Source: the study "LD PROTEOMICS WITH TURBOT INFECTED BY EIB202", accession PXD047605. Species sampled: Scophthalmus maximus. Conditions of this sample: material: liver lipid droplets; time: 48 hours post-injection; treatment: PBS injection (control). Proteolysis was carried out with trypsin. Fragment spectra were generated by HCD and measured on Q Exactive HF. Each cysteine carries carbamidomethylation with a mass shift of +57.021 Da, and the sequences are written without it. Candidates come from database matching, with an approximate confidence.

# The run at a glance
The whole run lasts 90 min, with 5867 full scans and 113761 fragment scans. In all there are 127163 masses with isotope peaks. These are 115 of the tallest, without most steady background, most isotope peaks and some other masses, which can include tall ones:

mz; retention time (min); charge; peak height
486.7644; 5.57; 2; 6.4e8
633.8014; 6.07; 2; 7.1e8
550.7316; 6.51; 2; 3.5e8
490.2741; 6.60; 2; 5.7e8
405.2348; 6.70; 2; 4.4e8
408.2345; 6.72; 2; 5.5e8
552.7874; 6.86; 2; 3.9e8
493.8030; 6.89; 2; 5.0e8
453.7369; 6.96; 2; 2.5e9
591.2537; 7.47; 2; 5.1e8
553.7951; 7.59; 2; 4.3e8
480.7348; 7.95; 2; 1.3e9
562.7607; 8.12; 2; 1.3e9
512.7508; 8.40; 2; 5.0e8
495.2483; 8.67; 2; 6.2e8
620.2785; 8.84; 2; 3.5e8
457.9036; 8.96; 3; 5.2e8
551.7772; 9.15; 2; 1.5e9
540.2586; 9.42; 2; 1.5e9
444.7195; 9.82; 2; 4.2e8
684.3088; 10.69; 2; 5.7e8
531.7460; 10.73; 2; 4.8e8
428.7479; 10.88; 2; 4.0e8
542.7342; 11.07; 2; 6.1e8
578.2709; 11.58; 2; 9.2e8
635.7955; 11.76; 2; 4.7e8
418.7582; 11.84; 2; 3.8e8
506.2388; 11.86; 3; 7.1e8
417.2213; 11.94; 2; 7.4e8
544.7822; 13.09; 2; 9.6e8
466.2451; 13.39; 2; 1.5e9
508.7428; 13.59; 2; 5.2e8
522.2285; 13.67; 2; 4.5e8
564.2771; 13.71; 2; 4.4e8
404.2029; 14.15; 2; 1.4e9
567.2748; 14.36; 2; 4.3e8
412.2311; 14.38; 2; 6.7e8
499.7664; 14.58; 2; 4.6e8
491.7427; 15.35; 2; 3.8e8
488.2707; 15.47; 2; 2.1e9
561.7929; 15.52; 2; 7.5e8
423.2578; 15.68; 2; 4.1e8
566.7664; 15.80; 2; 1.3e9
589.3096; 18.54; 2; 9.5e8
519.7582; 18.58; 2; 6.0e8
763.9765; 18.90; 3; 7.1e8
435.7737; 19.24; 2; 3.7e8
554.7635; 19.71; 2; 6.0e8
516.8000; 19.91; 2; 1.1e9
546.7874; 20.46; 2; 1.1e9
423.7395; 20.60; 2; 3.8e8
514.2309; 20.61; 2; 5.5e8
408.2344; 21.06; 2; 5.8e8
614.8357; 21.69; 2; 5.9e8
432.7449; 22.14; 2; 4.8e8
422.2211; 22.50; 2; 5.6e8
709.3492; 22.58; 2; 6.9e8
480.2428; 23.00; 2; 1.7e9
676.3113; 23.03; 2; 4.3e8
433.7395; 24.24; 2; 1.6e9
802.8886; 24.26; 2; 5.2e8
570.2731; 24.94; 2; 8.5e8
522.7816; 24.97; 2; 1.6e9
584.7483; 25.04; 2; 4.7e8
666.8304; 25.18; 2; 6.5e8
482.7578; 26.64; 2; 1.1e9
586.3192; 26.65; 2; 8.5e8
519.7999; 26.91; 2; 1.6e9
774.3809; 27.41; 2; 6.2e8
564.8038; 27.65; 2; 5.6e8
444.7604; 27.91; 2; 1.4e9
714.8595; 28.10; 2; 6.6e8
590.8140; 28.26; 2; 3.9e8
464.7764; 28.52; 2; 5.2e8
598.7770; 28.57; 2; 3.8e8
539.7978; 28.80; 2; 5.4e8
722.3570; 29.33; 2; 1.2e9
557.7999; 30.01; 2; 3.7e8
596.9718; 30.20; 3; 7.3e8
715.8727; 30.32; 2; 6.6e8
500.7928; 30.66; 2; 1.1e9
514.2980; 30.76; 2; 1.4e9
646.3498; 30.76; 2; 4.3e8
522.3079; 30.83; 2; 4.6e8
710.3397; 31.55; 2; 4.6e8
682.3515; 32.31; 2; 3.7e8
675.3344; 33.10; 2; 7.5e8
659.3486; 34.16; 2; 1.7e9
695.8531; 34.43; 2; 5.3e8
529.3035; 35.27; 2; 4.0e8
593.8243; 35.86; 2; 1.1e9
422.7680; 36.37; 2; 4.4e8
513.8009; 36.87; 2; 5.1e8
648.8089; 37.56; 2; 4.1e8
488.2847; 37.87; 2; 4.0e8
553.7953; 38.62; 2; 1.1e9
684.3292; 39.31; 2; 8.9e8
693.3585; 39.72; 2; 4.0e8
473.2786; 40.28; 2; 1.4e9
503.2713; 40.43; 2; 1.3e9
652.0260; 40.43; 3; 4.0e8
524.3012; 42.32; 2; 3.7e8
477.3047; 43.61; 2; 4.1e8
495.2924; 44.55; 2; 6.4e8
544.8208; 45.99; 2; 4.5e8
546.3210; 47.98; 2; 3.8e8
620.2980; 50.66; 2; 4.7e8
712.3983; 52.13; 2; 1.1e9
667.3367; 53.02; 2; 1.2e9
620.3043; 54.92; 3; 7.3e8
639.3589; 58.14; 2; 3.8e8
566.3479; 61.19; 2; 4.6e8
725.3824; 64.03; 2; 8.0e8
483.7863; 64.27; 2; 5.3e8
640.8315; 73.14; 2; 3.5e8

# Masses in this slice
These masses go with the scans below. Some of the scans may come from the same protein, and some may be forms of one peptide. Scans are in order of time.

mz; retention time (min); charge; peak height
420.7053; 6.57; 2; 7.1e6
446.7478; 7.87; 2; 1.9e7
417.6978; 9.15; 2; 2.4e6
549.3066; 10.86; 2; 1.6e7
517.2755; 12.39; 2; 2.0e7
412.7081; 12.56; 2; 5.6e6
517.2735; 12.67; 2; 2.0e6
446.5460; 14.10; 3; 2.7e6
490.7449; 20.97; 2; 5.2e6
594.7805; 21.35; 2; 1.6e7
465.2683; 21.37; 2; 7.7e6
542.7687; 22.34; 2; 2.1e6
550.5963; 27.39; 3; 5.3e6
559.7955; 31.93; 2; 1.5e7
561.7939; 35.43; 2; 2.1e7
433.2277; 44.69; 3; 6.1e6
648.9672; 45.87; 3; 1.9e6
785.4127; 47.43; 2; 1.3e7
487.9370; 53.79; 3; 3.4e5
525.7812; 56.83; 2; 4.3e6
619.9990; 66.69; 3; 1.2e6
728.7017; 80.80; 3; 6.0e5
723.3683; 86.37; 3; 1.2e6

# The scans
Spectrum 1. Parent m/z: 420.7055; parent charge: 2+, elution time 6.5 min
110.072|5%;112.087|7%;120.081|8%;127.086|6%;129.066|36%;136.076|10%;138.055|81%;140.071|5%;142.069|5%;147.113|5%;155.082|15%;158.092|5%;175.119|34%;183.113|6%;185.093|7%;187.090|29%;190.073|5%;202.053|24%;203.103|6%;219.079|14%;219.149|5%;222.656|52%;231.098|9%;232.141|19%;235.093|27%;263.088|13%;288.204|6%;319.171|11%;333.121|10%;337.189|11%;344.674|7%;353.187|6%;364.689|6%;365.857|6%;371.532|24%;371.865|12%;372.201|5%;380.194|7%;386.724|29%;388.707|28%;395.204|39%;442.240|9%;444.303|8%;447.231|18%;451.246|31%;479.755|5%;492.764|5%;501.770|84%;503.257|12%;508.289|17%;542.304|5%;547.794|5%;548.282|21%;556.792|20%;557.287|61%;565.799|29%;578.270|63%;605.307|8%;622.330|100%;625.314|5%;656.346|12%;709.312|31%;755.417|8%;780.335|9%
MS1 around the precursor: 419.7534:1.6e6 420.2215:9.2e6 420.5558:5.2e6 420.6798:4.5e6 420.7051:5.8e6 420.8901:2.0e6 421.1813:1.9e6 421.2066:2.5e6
Assignment: AM[+15.9949]NIYGR
Confidence in the match: 99%
Source protein: Unconventional myosin-Id (myo1d, A0A8D3EAK2)
Annotation: 622.33 y_5, 395.20 y_3, 175.12 y_1, 388.71 parent-CH4SO^2, 232.14 y_2, 508.29 y_4, 155.08 b_2-CH4SO, 219.08 b_2, 333.12 b_3, 136.08 imm Y, 605.31 y_5-NH3, 112.09 imm R-NH3, 158.09 y_1-NH3
Likely also present: MMMQSGR, charge 2, m/z 420.68; its peaks: 263.09 b_2, 319.17 y_3, 447.23 y_4, 578.27 y_5, 709.31 y_6

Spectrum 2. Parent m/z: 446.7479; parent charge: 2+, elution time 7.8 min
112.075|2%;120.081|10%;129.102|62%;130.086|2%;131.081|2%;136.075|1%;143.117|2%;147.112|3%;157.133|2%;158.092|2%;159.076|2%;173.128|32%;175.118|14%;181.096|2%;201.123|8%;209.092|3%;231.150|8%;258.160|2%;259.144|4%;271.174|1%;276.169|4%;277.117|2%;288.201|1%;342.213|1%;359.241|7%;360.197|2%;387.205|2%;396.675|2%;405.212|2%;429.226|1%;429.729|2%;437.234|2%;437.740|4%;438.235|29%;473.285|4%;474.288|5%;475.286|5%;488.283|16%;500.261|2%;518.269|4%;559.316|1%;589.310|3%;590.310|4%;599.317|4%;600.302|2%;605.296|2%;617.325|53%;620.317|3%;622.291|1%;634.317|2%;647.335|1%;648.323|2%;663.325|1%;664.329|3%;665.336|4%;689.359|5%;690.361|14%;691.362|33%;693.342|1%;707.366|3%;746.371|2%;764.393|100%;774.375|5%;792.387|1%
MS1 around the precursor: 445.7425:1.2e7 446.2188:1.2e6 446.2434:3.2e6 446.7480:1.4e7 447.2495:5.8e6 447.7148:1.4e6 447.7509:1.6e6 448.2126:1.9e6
Assignment: KFEEALR
Confidence in the match: 99%
Source protein: Unconventional myosin-Id (myo1d, A0A8D3EAK2)
Annotation: 764.39 y_6, 617.33 y_5, 438.24 parent-NH3^2, 488.28 y_4, 175.12 y_1, 120.08 imm F, 359.24 y_3, 599.32 y_5-H2O, 259.14 b_2-NH3, 276.17 b_2, 437.74 parent-H2O^2, 158.09 y_1-NH3, 258.16 b_2-H2O, 605.30 b_5, 387.21 b_3-H2O, 405.21 b_3, 277.12 FE internal, 746.37 y_6-H2O, 600.30 y_5-NH3, 342.21 y_3-NH3, 271.17 y_2-NH3, 288.20 y_2

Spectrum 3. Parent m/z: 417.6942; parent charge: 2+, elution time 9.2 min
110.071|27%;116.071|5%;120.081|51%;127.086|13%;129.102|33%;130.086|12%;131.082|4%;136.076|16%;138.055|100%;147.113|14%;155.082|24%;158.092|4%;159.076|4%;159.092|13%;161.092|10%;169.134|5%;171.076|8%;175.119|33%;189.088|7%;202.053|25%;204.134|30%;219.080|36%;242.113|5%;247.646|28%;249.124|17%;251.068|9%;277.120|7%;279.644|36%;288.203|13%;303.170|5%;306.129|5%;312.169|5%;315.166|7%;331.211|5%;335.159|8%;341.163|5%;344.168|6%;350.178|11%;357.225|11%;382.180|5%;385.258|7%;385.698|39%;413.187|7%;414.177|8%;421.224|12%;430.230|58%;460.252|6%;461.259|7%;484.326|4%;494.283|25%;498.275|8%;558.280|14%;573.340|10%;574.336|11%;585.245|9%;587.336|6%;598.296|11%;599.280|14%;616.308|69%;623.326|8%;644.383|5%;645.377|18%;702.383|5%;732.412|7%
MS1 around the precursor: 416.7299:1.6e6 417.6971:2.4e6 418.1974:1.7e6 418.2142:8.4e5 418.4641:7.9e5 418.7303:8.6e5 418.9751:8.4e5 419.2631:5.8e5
Assignment: AM[+15.9949]WPEGK
Confidence in the match: 99%
Source protein: Unconventional myosin-Id (myo1d, A0A8D3EAK2)
Annotation: 616.31 y_5, 430.23 y_4, 385.70 parent-CH4SO^2, 219.08 b_2, 129.10 y_1-H2O, 204.13 y_2, 155.08 b_2-CH4SO, 147.11 y_1, 599.28 y_5-NH3, 159.09 imm W, 130.09 y_1-NH3, 350.18 y_6-CH4SO^2, 598.30 y_5-H2O, 315.17 y_3-H2O, 382.18 y_6^2, 341.16 b_3-CH4SO

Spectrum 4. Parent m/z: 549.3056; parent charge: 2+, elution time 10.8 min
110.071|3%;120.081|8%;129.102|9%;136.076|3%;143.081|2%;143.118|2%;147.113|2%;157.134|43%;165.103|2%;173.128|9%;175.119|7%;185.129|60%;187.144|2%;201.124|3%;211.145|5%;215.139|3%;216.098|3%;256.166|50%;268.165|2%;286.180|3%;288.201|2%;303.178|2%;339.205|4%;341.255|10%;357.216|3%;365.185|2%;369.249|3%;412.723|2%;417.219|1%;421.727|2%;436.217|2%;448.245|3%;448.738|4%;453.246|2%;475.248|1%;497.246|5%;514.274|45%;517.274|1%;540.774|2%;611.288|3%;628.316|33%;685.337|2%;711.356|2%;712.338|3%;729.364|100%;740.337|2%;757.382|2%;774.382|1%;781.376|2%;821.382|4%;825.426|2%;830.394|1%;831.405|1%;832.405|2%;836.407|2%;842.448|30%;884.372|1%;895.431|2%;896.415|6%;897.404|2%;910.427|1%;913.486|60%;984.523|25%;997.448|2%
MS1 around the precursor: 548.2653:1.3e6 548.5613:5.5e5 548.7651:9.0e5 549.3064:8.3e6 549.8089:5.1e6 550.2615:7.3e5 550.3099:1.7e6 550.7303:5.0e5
Assignment: IAAITNPNQR
Confidence in the match: 99%
Source protein: Unconventional myosin-Id (myo1d, A0A8D3EAK2)
Annotation: 729.36 y_6, 185.13 b_2, 913.49 y_8, 256.17 b_3, 514.27 y_4, 157.13 a_2, 628.32 y_5, 842.45 y_7, 984.52 y_9, 341.26 a_4, 175.12 y_1, 497.25 y_4-NH3, 357.22 AAIT internal, 215.14 IT internal, 712.34 y_6-NH3, 216.10 TN internal, 611.29 y_5-NH3, 448.25 y_8-H2O^2, 369.25 b_4, 365.19 y_6^2, 421.73 y_7^2, 187.14 IT-CO internal, 412.72 y_7-H2O^2, 711.36 y_6-H2O, 143.08 AA internal, 303.18 y_2, 825.43 y_7-NH3, 417.22 y_3

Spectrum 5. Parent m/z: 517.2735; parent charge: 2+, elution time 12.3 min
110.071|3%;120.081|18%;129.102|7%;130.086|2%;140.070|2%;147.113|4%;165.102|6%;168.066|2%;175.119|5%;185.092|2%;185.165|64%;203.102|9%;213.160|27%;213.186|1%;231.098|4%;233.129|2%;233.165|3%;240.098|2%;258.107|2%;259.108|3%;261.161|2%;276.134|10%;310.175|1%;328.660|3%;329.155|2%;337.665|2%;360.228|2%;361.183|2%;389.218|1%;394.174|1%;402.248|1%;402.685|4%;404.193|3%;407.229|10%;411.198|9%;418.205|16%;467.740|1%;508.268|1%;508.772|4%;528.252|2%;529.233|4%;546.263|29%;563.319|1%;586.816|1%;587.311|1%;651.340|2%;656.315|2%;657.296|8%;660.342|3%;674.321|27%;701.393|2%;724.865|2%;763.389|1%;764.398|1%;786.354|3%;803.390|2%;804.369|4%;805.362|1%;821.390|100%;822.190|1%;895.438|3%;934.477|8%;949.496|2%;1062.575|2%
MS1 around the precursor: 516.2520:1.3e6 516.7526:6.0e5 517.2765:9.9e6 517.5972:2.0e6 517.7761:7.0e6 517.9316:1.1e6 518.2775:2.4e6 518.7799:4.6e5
Assignment: VIFQQGGER
Confidence in the match: 99%
Source protein: Unconventional myosin-Id (myo1d, A0A8D3EAK2)
Annotation: 821.39 y_7, 185.17 a_2, 546.26 y_5, 674.32 y_6, 213.16 b_2, 120.08 imm F, 418.21 y_4, 276.13 FQ internal, 411.20 y_7^2, 934.48 y_8, 657.30 y_6-NH3, 175.12 y_1, 529.23 y_5-NH3, 804.37 y_7-NH3, 402.69 y_7-NH3^2, 233.17 IF-CO internal, 328.66 y_6-H2O^2, 404.19 FQQ internal, 360.23 b_3, 656.32 y_6-H2O, 337.67 y_6^2, 329.16 y_6-NH3^2, 261.16 IF internal, 361.18 y_3, 528.25 y_5-H2O, 389.22 IFQ internal, 508.27 parent-H2O^2, 467.74 y_8^2

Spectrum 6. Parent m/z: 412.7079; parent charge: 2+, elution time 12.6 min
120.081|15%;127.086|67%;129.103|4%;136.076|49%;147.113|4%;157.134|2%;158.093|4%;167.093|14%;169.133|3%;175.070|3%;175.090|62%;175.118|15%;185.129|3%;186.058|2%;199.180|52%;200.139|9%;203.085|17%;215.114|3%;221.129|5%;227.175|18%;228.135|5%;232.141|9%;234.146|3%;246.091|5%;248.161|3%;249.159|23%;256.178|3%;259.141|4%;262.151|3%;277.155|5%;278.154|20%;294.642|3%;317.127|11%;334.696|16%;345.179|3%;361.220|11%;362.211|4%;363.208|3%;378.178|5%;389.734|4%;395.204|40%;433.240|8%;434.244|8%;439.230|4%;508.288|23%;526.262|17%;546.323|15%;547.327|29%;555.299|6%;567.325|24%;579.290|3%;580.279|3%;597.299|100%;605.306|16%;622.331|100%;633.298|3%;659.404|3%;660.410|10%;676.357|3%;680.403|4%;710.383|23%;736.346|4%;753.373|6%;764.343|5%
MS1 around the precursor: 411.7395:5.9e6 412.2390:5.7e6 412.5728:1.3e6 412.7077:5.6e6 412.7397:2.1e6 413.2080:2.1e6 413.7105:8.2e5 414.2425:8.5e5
Compared with scan 1, this peptide measures about 16.00 Da lighter. Recurring here: scan 1's y_1, y_2, y_3, y_4 and y_5. Moved by the same mass: scan 1's b_2 to 203.09, b_3 to 317.13.
Assignment: AMNIYGR
Confidence in the match: 99%
Source protein: Unconventional myosin-Id (myo1d, A0A8D3EAK2)
Annotation: 622.33 y_5, 175.09 a_2, 136.08 imm Y, 395.20 y_3, 508.29 y_4, 203.09 b_2, 605.31 y_5-NH3, 175.12 y_1, 317.13 b_3, 232.14 y_2, 753.37 y_6, 378.18 y_3-NH3, 736.35 y_6-NH3, 158.09 y_1-NH3, 215.11 y_2-NH3
Likely also present: LLASYTR, charge 2, m/z 412.24; its peaks: 227.18 b_2, 439.23 y_3, 526.26 y_4, 597.30 y_5, 710.38 y_6

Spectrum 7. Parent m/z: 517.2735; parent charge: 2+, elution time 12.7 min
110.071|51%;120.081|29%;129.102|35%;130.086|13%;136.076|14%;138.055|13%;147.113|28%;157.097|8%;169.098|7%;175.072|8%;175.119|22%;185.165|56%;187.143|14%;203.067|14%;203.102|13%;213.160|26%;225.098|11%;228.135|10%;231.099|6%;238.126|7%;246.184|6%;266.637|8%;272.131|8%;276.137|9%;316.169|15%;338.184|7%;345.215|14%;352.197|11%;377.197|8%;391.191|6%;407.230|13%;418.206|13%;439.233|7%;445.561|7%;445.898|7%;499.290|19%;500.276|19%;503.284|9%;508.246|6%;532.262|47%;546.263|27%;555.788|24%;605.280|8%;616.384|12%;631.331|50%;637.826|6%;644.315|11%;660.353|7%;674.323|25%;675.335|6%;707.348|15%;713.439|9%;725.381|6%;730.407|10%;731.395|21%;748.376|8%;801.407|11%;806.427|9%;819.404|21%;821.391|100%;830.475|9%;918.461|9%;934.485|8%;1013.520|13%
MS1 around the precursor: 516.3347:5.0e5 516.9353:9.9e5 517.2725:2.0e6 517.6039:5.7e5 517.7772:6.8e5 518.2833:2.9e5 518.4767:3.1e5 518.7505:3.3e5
The same precursor as scan 5 and at about the same time. Shared peaks include that scan's b_2, y_1, y_4, y_5, y_6 and y_7.
Assignment: VIFQQGGER
Confidence in the match: 99%
Source protein: Unconventional myosin-Id (myo1d, A0A8D3EAK2)
Annotation: 821.39 y_7, 185.17 a_2, 120.08 imm F, 546.26 y_5, 213.16 b_2, 674.32 y_6, 175.12 y_1, 418.21 y_4

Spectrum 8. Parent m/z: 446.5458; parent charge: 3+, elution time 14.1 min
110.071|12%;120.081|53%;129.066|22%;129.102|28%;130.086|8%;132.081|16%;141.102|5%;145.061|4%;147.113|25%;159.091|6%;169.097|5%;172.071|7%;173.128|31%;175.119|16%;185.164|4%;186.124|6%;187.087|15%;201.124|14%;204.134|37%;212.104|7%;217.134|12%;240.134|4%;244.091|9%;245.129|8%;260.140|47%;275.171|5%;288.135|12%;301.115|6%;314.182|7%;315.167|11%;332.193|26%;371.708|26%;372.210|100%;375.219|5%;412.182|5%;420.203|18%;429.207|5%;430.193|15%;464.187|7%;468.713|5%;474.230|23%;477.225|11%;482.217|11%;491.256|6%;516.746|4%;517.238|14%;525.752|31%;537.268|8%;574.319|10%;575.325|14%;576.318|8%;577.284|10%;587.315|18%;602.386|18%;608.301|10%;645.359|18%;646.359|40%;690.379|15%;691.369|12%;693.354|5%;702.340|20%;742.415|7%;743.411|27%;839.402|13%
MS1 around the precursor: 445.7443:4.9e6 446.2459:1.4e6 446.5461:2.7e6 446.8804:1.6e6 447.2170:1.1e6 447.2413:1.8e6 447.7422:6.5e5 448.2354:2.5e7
Assignment: TWPNHDLPSDR
Confidence in the match: 99%
Source protein: Unconventional myosin-Id (myo1d, A0A8D3EAK2)
Annotation: 260.14 a_2, 525.75 y_9^2, 474.23 y_4, 702.34 y_6, 587.32 y_5, 420.20 y_7^2, 175.12 y_1, 517.24 y_9-NH3^2, 839.40 y_7, 288.14 b_2, 110.07 imm H, 477.23 y_8^2, 464.19 PNHD internal, 159.09 imm W, 468.71 y_8-NH3^2, 516.75 y_9-H2O^2

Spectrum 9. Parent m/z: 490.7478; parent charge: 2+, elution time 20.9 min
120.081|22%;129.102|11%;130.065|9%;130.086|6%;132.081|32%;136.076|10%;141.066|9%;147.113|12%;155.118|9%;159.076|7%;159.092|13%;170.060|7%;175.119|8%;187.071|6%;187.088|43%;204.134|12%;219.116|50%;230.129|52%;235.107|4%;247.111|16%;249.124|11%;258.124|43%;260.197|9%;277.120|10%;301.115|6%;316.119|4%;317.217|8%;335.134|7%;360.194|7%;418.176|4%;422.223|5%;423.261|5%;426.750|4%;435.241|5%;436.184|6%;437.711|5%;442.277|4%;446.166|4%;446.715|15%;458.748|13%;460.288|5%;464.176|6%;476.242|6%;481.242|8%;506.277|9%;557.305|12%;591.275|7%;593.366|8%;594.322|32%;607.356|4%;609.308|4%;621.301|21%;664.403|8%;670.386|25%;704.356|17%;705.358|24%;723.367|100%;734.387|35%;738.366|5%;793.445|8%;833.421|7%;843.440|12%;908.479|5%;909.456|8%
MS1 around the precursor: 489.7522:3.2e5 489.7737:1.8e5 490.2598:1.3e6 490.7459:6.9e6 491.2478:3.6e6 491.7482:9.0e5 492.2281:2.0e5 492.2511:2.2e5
Assignment: AWEGNYLK
Confidence in the match: 99%
Source protein: a variant or close relative of Unconventional myosin-Id (myo1d, A0A8D3EAK2)
Annotation: 723.37 y_6, 230.13 a_2, 258.12 b_2, 594.32 y_5, 705.36 y_6-H2O, 446.72 y_7-NH3^2, 159.09 imm W, 147.11 y_1, 129.10 y_1-H2O, 136.08 imm Y, 260.20 y_2, 335.13 GNY internal, 301.12 EGN internal, 130.09 y_1-NH3, 464.18 EGNY internal, 423.26 y_3

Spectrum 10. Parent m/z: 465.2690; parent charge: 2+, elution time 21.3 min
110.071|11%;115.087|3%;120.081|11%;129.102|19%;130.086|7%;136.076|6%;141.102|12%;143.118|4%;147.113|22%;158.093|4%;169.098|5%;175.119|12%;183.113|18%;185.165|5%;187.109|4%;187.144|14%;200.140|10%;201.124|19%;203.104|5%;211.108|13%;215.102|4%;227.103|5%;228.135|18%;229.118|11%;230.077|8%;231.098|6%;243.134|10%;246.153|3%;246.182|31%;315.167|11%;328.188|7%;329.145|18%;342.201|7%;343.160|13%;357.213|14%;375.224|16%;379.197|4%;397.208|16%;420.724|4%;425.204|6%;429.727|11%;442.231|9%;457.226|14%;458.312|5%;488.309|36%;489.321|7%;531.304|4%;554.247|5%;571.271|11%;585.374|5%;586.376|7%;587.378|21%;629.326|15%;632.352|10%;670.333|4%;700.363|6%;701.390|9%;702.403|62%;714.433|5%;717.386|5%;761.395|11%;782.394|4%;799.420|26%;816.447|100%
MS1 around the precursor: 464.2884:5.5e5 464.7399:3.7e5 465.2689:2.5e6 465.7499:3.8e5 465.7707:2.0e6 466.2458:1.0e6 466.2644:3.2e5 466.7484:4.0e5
Assignment: INDVIEVK
Confidence in the match: 99%
Source protein: Unconventional myosin-Id (myo1d, A0A8D3EAK2)
Annotation: 816.45 y_7, 702.40 y_6, 488.31 y_4, 246.18 y_2, 799.42 y_7-NH3, 147.11 y_1, 587.38 y_5, 129.10 y_1-H2O, 201.12 EV-CO internal, 329.15 NDV internal, 228.14 b_2, 375.22 y_3, 357.21 y_3-H2O, 343.16 b_3, 211.11 b_2-NH3, 315.17 a_3, 229.12 EV internal, 243.13 IE internal, 200.14 a_2, 442.23 b_4, 230.08 ND internal, 130.09 y_1-NH3, 342.20 VIE internal, 328.19 DVI internal, 425.20 b_4-NH3, 187.11 DV-CO internal, 215.10 DV internal

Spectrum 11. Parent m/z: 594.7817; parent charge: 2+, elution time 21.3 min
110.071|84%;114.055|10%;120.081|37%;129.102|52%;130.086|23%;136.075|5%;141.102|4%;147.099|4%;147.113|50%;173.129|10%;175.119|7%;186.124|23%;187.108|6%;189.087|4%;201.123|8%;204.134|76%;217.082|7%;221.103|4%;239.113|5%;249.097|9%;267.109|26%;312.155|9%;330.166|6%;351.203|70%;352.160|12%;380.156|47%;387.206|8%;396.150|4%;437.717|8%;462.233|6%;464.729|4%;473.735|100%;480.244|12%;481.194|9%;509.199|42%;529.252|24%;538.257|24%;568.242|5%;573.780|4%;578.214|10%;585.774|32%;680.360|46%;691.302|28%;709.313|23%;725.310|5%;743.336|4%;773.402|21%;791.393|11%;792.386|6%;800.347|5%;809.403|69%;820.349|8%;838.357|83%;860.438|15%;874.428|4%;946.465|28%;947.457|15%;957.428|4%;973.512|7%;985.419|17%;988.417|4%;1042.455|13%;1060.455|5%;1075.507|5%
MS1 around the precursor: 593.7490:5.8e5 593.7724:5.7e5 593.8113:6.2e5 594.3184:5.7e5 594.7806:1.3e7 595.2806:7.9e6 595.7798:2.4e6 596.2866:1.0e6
Assignment: [+42.0106]-AEHESLEFGK
Confidence in the match: 99%
Source protein: Unconventional myosin-Id (myo1d, A0A8D3EAK2)
Annotation: 473.74 y_8^2, 110.07 imm H, 838.36 b_7, 204.13 y_2, 351.20 y_3, 809.40 y_7, 129.10 y_1-H2O, 147.11 y_1, 380.16 b_3, 680.36 y_6, 509.20 b_4, 120.08 imm F, 585.77 parent-H2O^2, 946.47 y_8, 691.30 b_6-H2O, 267.11 EH internal, 529.25 y_9-H2O^2, 538.26 y_9^2, 130.09 y_1-NH3, 709.31 b_6, 186.12 y_2-H2O, 985.42 b_8, 1042.46 b_9, 480.24 y_4, 352.16 a_3, 791.39 y_7-H2O, 173.13 SL-CO internal, 114.06 b_1, 578.21 b_5-H2O, 249.10 EH-H2O internal, 312.16 ESL-H2O internal, 820.35 b_7-H2O, 201.12 SL internal, 217.08 ES internal, 462.23 y_4-H2O, 330.17 ESL internal, 187.11 y_2-NH3, 1075.51 y_9, 239.11 EH-CO internal, 957.43 a_8, 464.73 y_8-H2O^2, 189.09 ES-CO internal, 396.15 EHE internal

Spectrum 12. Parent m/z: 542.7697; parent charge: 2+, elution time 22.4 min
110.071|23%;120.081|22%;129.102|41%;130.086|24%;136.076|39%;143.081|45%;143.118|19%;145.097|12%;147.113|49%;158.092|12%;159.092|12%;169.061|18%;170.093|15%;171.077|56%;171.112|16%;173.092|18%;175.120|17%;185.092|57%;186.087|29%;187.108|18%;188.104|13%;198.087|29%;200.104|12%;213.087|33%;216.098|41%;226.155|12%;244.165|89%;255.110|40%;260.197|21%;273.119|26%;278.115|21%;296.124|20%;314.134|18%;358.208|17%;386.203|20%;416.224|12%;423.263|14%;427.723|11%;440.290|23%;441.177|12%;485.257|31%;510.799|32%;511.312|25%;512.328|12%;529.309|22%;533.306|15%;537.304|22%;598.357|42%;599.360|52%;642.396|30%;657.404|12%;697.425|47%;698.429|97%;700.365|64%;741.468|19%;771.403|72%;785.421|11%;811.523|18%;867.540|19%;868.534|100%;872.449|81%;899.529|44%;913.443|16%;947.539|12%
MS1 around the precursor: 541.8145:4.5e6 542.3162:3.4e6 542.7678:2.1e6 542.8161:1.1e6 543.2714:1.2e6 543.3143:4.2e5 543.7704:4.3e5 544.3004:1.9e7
Assignment: DPTAYNYIK
Confidence in the match: 99%
Source protein: Unconventional myosin-Id (myo1d, A0A8D3EAK2)
Annotation: 872.45 y_7, 771.40 y_6, 700.37 y_5, 185.09 a_2, 147.11 y_1, 129.10 y_1-H2O, 136.08 imm Y, 213.09 b_2, 485.26 y_8^2, 130.09 y_1-NH3, 537.30 y_4, 260.20 y_2, 296.12 b_3-H2O, 386.20 y_6^2, 314.13 b_3, 423.26 y_3, 441.18 YNY internal, 427.72 y_7-H2O^2
Likely also present: GQGTVLLSGPR, charge 2, m/z 542.81; its peaks: 175.12 y_1, 186.09 b_2, 416.22 y_4, 529.31 y_5, 642.40 y_6, 899.53 y_9

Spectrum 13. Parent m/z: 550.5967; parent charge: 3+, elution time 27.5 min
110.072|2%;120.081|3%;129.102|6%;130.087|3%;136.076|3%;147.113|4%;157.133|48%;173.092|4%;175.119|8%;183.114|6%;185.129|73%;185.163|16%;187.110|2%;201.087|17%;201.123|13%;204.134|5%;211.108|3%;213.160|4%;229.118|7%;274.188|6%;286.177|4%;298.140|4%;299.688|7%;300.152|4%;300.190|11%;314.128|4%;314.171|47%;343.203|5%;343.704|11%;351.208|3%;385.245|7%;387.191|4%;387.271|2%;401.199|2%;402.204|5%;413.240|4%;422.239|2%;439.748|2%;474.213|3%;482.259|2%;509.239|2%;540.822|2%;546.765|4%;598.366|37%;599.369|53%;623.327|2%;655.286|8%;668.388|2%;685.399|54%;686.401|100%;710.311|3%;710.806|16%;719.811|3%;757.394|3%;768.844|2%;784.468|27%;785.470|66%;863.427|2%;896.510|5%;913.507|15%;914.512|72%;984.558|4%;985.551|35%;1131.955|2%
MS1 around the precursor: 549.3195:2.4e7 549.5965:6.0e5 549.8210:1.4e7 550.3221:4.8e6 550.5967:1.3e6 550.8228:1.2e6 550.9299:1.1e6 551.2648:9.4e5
Assignment: LVQGCGFDHDVAFGK
Confidence in the match: 90%
Source protein: Unconventional myosin-Id (myo1d, A0A8D3EAK2)
Annotation: 185.16 a_2, 710.81 y_13-NH3^2, 655.29 y_12^2, 129.10 y_1-H2O, 204.13 y_2, 213.16 b_2, 147.11 y_1, 546.77 y_10^2, 120.08 imm F, 351.21 y_3, 710.31 y_13-H2O^2, 130.09 y_1-NH3, 768.84 y_14^2, 187.11 y_2-NH3, 509.24 y_9-H2O^2, 422.24 y_4, 110.07 imm H

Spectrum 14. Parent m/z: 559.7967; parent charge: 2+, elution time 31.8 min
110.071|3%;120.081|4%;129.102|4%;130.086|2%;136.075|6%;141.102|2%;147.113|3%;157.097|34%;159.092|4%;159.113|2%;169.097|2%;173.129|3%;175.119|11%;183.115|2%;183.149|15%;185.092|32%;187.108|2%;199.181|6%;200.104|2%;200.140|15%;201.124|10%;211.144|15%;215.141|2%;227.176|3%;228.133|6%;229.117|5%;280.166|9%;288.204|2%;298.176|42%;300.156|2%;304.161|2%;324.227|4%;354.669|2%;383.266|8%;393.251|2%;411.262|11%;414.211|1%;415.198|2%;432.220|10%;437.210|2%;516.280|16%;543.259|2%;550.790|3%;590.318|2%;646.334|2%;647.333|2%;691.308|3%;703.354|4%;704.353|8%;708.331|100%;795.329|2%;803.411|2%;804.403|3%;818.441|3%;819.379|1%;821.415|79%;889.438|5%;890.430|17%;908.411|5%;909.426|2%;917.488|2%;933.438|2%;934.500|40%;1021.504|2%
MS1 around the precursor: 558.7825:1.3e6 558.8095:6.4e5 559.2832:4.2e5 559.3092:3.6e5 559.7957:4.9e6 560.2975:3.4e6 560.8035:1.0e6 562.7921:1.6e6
Assignment: SPLLFEQER
Confidence in the match: 99%
Source protein: Unconventional myosin-Id (myo1d, A0A8D3EAK2)
Annotation: 708.33 y_5, 821.42 y_6, 298.18 b_3, 934.50 y_7, 157.10 a_2, 185.09 b_2, 516.28 y_8^2, 183.15 PL-CO internal, 211.14 PL internal, 175.12 y_1, 411.26 b_4, 432.22 y_3, 280.17 b_3-H2O, 383.27 a_4, 199.18 LL-CO internal, 120.08 imm F, 324.23 PLL internal, 227.18 LL internal, 691.31 y_5-NH3, 550.79 parent-H2O^2, 803.41 y_6-H2O, 393.25 b_4-H2O, 354.67 y_5^2, 304.16 y_2, 415.20 y_3-NH3, 414.21 y_3-H2O

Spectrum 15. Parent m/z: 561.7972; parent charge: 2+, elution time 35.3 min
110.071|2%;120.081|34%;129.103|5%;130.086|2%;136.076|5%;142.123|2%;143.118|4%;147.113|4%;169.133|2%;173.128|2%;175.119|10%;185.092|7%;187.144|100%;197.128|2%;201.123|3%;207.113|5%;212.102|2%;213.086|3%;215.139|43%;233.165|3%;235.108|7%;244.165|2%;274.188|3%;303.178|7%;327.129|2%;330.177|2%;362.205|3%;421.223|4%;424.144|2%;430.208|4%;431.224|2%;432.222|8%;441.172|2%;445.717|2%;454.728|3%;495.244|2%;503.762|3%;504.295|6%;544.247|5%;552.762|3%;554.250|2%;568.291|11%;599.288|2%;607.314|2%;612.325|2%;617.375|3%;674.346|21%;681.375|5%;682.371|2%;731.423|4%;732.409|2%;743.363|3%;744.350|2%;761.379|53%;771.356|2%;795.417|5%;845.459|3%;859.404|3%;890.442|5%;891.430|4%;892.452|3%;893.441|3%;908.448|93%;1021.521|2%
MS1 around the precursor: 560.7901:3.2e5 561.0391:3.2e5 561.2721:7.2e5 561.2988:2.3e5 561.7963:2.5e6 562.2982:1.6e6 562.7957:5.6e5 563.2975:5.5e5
Assignment: TLFSLEEQR
Confidence in the match: 90%
Source protein: Unconventional myosin-Id (myo1d, A0A8D3EAK2)
Annotation: 187.14 a_2, 908.45 y_7, 761.38 y_6, 215.14 b_2, 120.08 imm F, 674.35 y_5, 175.12 y_1, 432.22 y_3, 303.18 y_2, 235.11 FS internal, 207.11 FS-CO internal, 890.44 y_7-H2O, 454.73 y_7^2, 362.21 b_3, 743.36 y_6-H2O, 201.12 SL internal, 173.13 SL-CO internal, 197.13 b_2-H2O, 744.35 y_6-NH3
Likely also present: DPNNLFM[+15.9949]VR, charge 2, m/z 561.27; its peaks: 213.09 b_2, 274.19 y_2, 327.13 b_3, 421.22 y_3, 441.17 b_4, 568.29 y_4, 681.38 y_5, 795.42 y_6

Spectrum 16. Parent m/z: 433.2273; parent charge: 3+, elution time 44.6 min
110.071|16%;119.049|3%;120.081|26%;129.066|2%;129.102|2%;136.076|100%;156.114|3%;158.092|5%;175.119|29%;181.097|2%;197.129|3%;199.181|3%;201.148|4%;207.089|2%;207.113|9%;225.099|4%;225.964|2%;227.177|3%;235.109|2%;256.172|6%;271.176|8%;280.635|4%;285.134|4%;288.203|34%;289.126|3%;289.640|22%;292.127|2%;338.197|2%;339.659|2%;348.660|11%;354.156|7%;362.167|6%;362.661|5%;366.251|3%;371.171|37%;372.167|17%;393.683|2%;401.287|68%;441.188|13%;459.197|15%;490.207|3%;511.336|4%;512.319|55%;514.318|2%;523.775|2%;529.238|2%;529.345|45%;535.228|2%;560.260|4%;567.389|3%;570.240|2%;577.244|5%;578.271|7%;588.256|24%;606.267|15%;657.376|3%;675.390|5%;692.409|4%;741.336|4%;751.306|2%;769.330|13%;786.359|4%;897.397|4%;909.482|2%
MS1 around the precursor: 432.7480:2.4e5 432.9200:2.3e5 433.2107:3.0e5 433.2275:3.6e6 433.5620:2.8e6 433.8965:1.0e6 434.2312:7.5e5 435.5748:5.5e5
Assignment: SFHSFYQLLR
Confidence in the match: 99%
Source protein: Unconventional myosin-Id (myo1d, A0A8D3EAK2)
Annotation: 136.08 imm Y, 401.29 y_3, 512.32 y_4-NH3, 529.35 y_4, 288.20 y_2, 175.12 y_1, 120.08 imm F, 588.26 b_5-H2O, 372.17 b_3, 110.07 imm H, 459.20 b_4, 606.27 b_5, 441.19 b_4-H2O, 769.33 b_6, 207.11 a_2, 271.18 y_2-NH3, 578.27 a_5, 354.16 b_3-H2O, 158.09 y_1-NH3, 692.41 y_5, 285.13 FH internal, 225.10 HS internal, 511.34 y_4-H2O, 741.34 a_6, 201.15 y_3^2, 897.40 b_7, 199.18 LL-CO internal, 227.18 LL internal, 909.48 y_7-NH3, 235.11 b_2, 292.13 YQ internal, 207.09 HS-H2O internal, 535.23 HSFY internal, 523.78 y_8-NH3^2, 338.20 y_5-NH3^2

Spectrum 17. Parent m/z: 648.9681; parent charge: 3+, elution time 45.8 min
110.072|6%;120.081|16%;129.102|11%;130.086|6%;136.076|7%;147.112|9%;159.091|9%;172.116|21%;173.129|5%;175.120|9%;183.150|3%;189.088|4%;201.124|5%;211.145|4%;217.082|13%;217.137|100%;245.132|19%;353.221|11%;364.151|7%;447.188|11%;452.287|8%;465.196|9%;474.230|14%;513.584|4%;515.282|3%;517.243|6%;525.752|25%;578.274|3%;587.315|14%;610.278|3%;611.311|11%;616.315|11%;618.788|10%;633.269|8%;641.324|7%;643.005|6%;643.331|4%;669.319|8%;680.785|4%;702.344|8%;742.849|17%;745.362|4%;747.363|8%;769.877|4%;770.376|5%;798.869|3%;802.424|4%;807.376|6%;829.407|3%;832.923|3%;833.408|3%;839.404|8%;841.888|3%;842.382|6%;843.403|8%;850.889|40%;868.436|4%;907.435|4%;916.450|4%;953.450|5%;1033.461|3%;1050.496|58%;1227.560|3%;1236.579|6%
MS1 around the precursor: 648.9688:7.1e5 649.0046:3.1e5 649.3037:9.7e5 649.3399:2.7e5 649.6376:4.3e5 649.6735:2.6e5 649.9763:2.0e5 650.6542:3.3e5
Against scan 8, this peptide measures about 607.27 Da heavier. Recurring here: scan 8's y_1, y_4, y_5, y_6, y_7 and y_9^2.
Assignment: MISEFTWPNHDLPSDR
Confidence in the match: 99%
Source protein: Unconventional myosin-Id (myo1d, A0A8D3EAK2)
Annotation: 217.14 a_2, 1050.50 y_9, 850.89 y_14^2, 525.75 y_9^2, 245.13 b_2, 742.85 y_12^2, 120.08 imm F, 474.23 y_4, 587.32 y_5, 217.08 SE internal, 618.79 y_10^2, 175.12 y_1, 159.09 imm W, 465.20 SEFT internal, 669.32 y_11^2, 702.34 y_6, 839.40 y_7, 364.15 SEF internal, 517.24 y_9-NH3^2, 110.07 imm H, 1236.58 y_10, 842.38 y_14-NH3^2, 807.38 y_13^2, 953.45 y_8, 201.12 IS internal, 173.13 IS-CO internal, 189.09 SE-CO internal, 907.44 y_15^2, 211.15 LP internal, 610.28 y_10-NH3^2, 183.15 LP-CO internal, 798.87 y_13-NH3^2, 841.89 y_14-H2O^2, 1033.46 y_9-NH3

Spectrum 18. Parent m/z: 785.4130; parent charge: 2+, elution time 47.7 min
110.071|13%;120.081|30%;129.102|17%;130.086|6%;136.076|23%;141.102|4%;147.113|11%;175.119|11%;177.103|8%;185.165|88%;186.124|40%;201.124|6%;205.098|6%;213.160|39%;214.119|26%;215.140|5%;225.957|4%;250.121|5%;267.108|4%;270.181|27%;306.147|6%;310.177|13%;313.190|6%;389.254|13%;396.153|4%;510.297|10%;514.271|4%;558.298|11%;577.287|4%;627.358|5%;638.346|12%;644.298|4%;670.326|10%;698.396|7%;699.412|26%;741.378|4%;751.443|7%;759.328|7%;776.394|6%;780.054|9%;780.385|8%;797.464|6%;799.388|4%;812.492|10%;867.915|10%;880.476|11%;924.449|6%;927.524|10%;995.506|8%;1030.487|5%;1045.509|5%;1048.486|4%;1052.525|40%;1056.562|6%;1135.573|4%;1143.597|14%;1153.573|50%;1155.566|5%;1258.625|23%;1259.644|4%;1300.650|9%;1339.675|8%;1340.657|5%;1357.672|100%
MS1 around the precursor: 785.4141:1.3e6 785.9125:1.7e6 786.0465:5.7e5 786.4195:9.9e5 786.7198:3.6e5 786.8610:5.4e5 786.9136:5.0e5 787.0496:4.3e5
Assignment: VIGFTGDEIQTVYK
Confidence in the match: 99%
Source protein: Unconventional myosin-Id (myo1d, A0A8D3EAK2)
Annotation: 1357.67 y_12, 185.17 a_2, 1153.57 y_10, 1052.53 y_9, 213.16 b_2, 120.08 imm F, 270.18 b_3, 136.08 imm Y, 129.10 y_1-H2O, 310.18 y_2, 638.35 y_5, 147.11 y_1, 880.48 y_7, 510.30 y_4, 670.33 y_12-H2O^2, 1300.65 y_11, 177.10 GF-CO internal, 1339.68 y_12-H2O, 995.51 y_8, 751.44 y_6, 306.15 GFT internal, 201.12 TV internal, 776.39 parent-H2O^2, 205.10 GF internal, 130.09 y_1-NH3, 1340.66 y_12-NH3, 1135.57 y_10-H2O, 577.29 y_10^2
Likely also present: SSSCMEHDPYSLYVALNPQR, charge 3, m/z 785.36; its peaks: 175.12 y_1, 514.27 y_4, 627.36 y_5, 698.40 y_6, 797.46 y_7

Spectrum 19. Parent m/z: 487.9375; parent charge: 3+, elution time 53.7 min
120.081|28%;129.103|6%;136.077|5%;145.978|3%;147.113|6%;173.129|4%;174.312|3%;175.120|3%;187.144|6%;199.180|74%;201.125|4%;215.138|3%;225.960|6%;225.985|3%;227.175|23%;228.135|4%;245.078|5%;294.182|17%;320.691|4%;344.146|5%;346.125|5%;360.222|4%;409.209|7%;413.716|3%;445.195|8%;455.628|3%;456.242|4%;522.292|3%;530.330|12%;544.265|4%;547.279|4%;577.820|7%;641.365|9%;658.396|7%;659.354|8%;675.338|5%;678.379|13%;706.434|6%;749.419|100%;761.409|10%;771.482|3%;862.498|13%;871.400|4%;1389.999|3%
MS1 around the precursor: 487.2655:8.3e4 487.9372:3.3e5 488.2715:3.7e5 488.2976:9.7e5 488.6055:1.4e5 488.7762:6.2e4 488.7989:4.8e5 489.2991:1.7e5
Assignment: VTDEVFLQGLNVK
Confidence in the match: 99%
Source protein: Unconventional myosin-Id (myo1d, A0A8D3EAK2)
Annotation: 120.08 imm F, 530.33 y_5, 641.37 y_6-NH3, 445.20 b_4, 658.40 y_6, 147.11 y_1, 129.10 y_1-H2O, 544.27 b_5, 201.13 b_2, 173.13 a_2, 360.22 y_3, 771.48 y_7

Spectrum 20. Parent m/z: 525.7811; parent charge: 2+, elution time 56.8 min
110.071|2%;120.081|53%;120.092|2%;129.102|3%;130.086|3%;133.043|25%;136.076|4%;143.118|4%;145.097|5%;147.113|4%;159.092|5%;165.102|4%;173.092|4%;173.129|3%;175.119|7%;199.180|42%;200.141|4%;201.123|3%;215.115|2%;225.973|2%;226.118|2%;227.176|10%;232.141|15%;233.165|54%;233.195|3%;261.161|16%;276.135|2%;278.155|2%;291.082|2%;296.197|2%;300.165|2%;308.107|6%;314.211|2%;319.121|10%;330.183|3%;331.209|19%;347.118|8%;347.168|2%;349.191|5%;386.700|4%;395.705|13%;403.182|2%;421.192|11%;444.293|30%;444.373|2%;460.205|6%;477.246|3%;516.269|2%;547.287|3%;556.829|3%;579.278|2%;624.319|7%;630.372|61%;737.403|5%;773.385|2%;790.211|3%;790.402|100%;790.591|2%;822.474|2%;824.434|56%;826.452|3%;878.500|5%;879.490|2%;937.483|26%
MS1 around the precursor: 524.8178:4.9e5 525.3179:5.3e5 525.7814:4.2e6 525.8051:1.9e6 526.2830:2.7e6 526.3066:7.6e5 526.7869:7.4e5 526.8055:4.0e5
Assignment: LFCWIVGR
Confidence in the match: 99%
Source protein: Unconventional myosin-Id (myo1d, A0A8D3EAK2)
Annotation: 790.40 y_6, 630.37 y_5, 233.17 a_2, 120.08 imm F, 444.29 y_4, 133.04 imm C(cam), 331.21 y_3, 261.16 b_2, 232.14 y_2, 395.71 y_6^2, 421.19 b_3, 319.12 CW-CO internal, 347.12 CW internal, 175.12 y_1, 308.11 FC internal, 460.21 CWI internal, 159.09 imm W, 215.12 y_2-NH3, 403.18 b_3-H2O
Likely also present: IISLFQAMK, charge 2, m/z 525.81; its peaks: 147.11 y_1, 227.18 b_2, 278.16 y_2, 349.19 y_3, 477.25 y_4, 624.32 y_5, 737.40 y_6, 824.43 y_7

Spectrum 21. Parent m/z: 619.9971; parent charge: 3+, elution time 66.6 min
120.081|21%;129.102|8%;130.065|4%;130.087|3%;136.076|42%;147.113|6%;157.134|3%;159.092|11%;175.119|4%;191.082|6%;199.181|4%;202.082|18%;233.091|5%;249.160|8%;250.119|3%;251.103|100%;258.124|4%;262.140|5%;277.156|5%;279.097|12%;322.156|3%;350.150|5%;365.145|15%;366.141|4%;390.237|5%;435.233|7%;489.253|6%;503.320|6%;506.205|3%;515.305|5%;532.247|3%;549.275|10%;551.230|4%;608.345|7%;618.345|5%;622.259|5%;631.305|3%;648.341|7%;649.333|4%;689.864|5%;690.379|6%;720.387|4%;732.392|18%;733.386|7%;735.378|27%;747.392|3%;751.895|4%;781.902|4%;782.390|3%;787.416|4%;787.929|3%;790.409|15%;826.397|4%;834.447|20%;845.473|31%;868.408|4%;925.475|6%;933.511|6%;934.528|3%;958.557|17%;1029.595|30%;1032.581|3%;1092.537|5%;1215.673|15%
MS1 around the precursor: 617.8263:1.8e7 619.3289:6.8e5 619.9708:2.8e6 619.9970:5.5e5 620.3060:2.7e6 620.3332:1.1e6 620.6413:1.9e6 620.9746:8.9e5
Assignment: IYSYIGEVVVSVNPYR
Confidence in the match: 99%
Source protein: Unconventional myosin-Id (myo1d, A0A8D3EAK2)
Annotation: 136.08 imm Y, 735.38 y_6, 834.45 y_7, 549.28 y_4, 249.16 a_2, 648.34 y_5, 435.23 y_3, 925.48 b_8, 933.51 y_8, 277.16 b_2, 175.12 y_1, 826.40 b_7, 532.25 y_4-NH3, 1032.58 y_9
Likely also present: DYSNYWAIINDLKDK, charge 3, m/z 619.97; its peaks: 147.11 y_1, 262.14 y_2, 279.10 b_2, 390.24 y_3, 503.32 y_4, 618.35 y_5, 732.39 y_6, 845.47 y_7, 958.56 y_8, 1029.60 y_9, 1215.67 y_10

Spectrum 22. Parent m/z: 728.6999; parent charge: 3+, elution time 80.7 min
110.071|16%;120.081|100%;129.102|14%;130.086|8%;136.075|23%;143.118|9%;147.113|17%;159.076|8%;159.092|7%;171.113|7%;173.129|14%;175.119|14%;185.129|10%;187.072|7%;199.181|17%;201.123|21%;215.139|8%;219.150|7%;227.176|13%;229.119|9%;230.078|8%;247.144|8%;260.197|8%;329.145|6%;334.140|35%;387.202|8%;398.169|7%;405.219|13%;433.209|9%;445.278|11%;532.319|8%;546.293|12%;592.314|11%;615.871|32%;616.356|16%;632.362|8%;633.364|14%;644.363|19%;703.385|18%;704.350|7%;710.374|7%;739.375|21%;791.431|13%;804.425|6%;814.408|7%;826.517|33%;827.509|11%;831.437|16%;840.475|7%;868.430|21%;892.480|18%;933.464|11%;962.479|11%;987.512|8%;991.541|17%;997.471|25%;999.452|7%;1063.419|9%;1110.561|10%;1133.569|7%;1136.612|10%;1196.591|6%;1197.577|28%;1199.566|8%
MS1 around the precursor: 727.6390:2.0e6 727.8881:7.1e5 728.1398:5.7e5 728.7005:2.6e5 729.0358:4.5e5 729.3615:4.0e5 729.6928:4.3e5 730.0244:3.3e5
Assignment: ADFVLLDNVSLEEFM[+15.9949]ANLK
Confidence in the match: 99%
Source protein: Unconventional myosin-Id (myo1d, A0A8D3EAK2)
Annotation: 120.08 imm F, 334.14 b_3, 1197.58 y_10, 997.47 y_8, 739.38 y_6, 868.43 y_7, 147.11 y_1, 129.10 y_1-H2O, 546.29 b_5, 445.28 y_4, 933.46 y_8-CH4SO, 592.31 y_5, 1110.56 y_9, 433.21 b_4, 159.08 a_2, 130.09 y_1-NH3, 987.51 b_9, 260.20 y_2, 187.07 b_2, 804.43 y_7-CH4SO, 329.15 DNV internal

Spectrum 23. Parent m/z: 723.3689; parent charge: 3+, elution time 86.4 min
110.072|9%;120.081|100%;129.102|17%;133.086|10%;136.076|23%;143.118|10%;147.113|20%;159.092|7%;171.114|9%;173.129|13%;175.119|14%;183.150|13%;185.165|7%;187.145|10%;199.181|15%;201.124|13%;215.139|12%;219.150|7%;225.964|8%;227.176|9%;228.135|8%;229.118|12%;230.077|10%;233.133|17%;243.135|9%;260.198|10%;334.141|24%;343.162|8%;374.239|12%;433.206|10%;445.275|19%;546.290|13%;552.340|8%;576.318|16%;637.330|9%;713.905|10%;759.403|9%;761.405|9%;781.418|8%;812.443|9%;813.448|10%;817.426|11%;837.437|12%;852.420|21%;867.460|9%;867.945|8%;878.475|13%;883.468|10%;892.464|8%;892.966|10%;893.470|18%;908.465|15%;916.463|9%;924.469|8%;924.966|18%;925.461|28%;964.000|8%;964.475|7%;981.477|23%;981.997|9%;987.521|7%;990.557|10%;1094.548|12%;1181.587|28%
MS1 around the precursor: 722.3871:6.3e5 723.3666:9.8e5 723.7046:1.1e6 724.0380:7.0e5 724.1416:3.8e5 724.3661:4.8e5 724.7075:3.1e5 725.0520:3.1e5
Compared with scan 22, the neutral mass is about 15.99 Da lighter. Shared peaks include scan 22's b_3, b_4, b_5, b_9, y_1, y_2 and y_4. Shifted by that mass: that scan's y_5 to 576.32, y_7 to 852.42, y_8 to 981.48, y_9 to 1094.55, y_10 to 1181.59.
Assignment: ADFVLLDNVSLEEFMANLK
Confidence in the match: 99%
Source protein: Unconventional myosin-Id (myo1d, A0A8D3EAK2)
Annotation: 120.08 imm F, 1181.59 y_10, 334.14 b_3, 981.48 y_8, 852.42 y_7, 147.11 y_1, 445.28 y_4, 129.10 y_1-H2O, 576.32 y_5, 546.29 b_5, 1094.55 y_9, 374.24 y_3, 433.21 b_4, 260.20 y_2, 343.16 LDN internal, 987.52 b_9

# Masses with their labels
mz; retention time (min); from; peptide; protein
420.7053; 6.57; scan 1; AM[+15.9949]NIYGR; myo1d
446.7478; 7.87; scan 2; KFEEALR; myo1d
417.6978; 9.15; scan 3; AM[+15.9949]WPEGK; myo1d
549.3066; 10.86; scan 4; IAAITNPNQR; myo1d
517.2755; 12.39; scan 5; VIFQQGGER; myo1d
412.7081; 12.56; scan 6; AMNIYGR; myo1d
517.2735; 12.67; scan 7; VIFQQGGER; myo1d
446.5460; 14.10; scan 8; TWPNHDLPSDR; myo1d
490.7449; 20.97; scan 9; AWEGNYLK; a variant or close relative of myo1d
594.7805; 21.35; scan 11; [+42.0106]-AEHESLEFGK; myo1d
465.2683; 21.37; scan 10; INDVIEVK; myo1d
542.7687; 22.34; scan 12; DPTAYNYIK; myo1d
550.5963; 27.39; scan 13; LVQGCGFDHDVAFGK; myo1d
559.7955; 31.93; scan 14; SPLLFEQER; myo1d
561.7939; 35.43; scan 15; TLFSLEEQR; myo1d
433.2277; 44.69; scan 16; SFHSFYQLLR; myo1d
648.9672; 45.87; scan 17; MISEFTWPNHDLPSDR; myo1d
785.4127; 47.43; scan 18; VIGFTGDEIQTVYK; myo1d
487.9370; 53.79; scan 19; VTDEVFLQGLNVK; myo1d
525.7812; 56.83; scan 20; LFCWIVGR; myo1d
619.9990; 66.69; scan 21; IYSYIGEVVVSVNPYR; myo1d
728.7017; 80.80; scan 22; ADFVLLDNVSLEEFM[+15.9949]ANLK; myo1d
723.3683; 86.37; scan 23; ADFVLLDNVSLEEFMANLK; myo1d

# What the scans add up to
- Scans 1, 2, 3, 4, 5, 6, 7, 8, 9, 10, 11, 12, 13, 14, 15, 16, 17, 18, 19, 20, 21, 22 and 23: 20 peptides of Unconventional myosin-Id (myo1d, A0A8D3EAK2) or of its close relatives.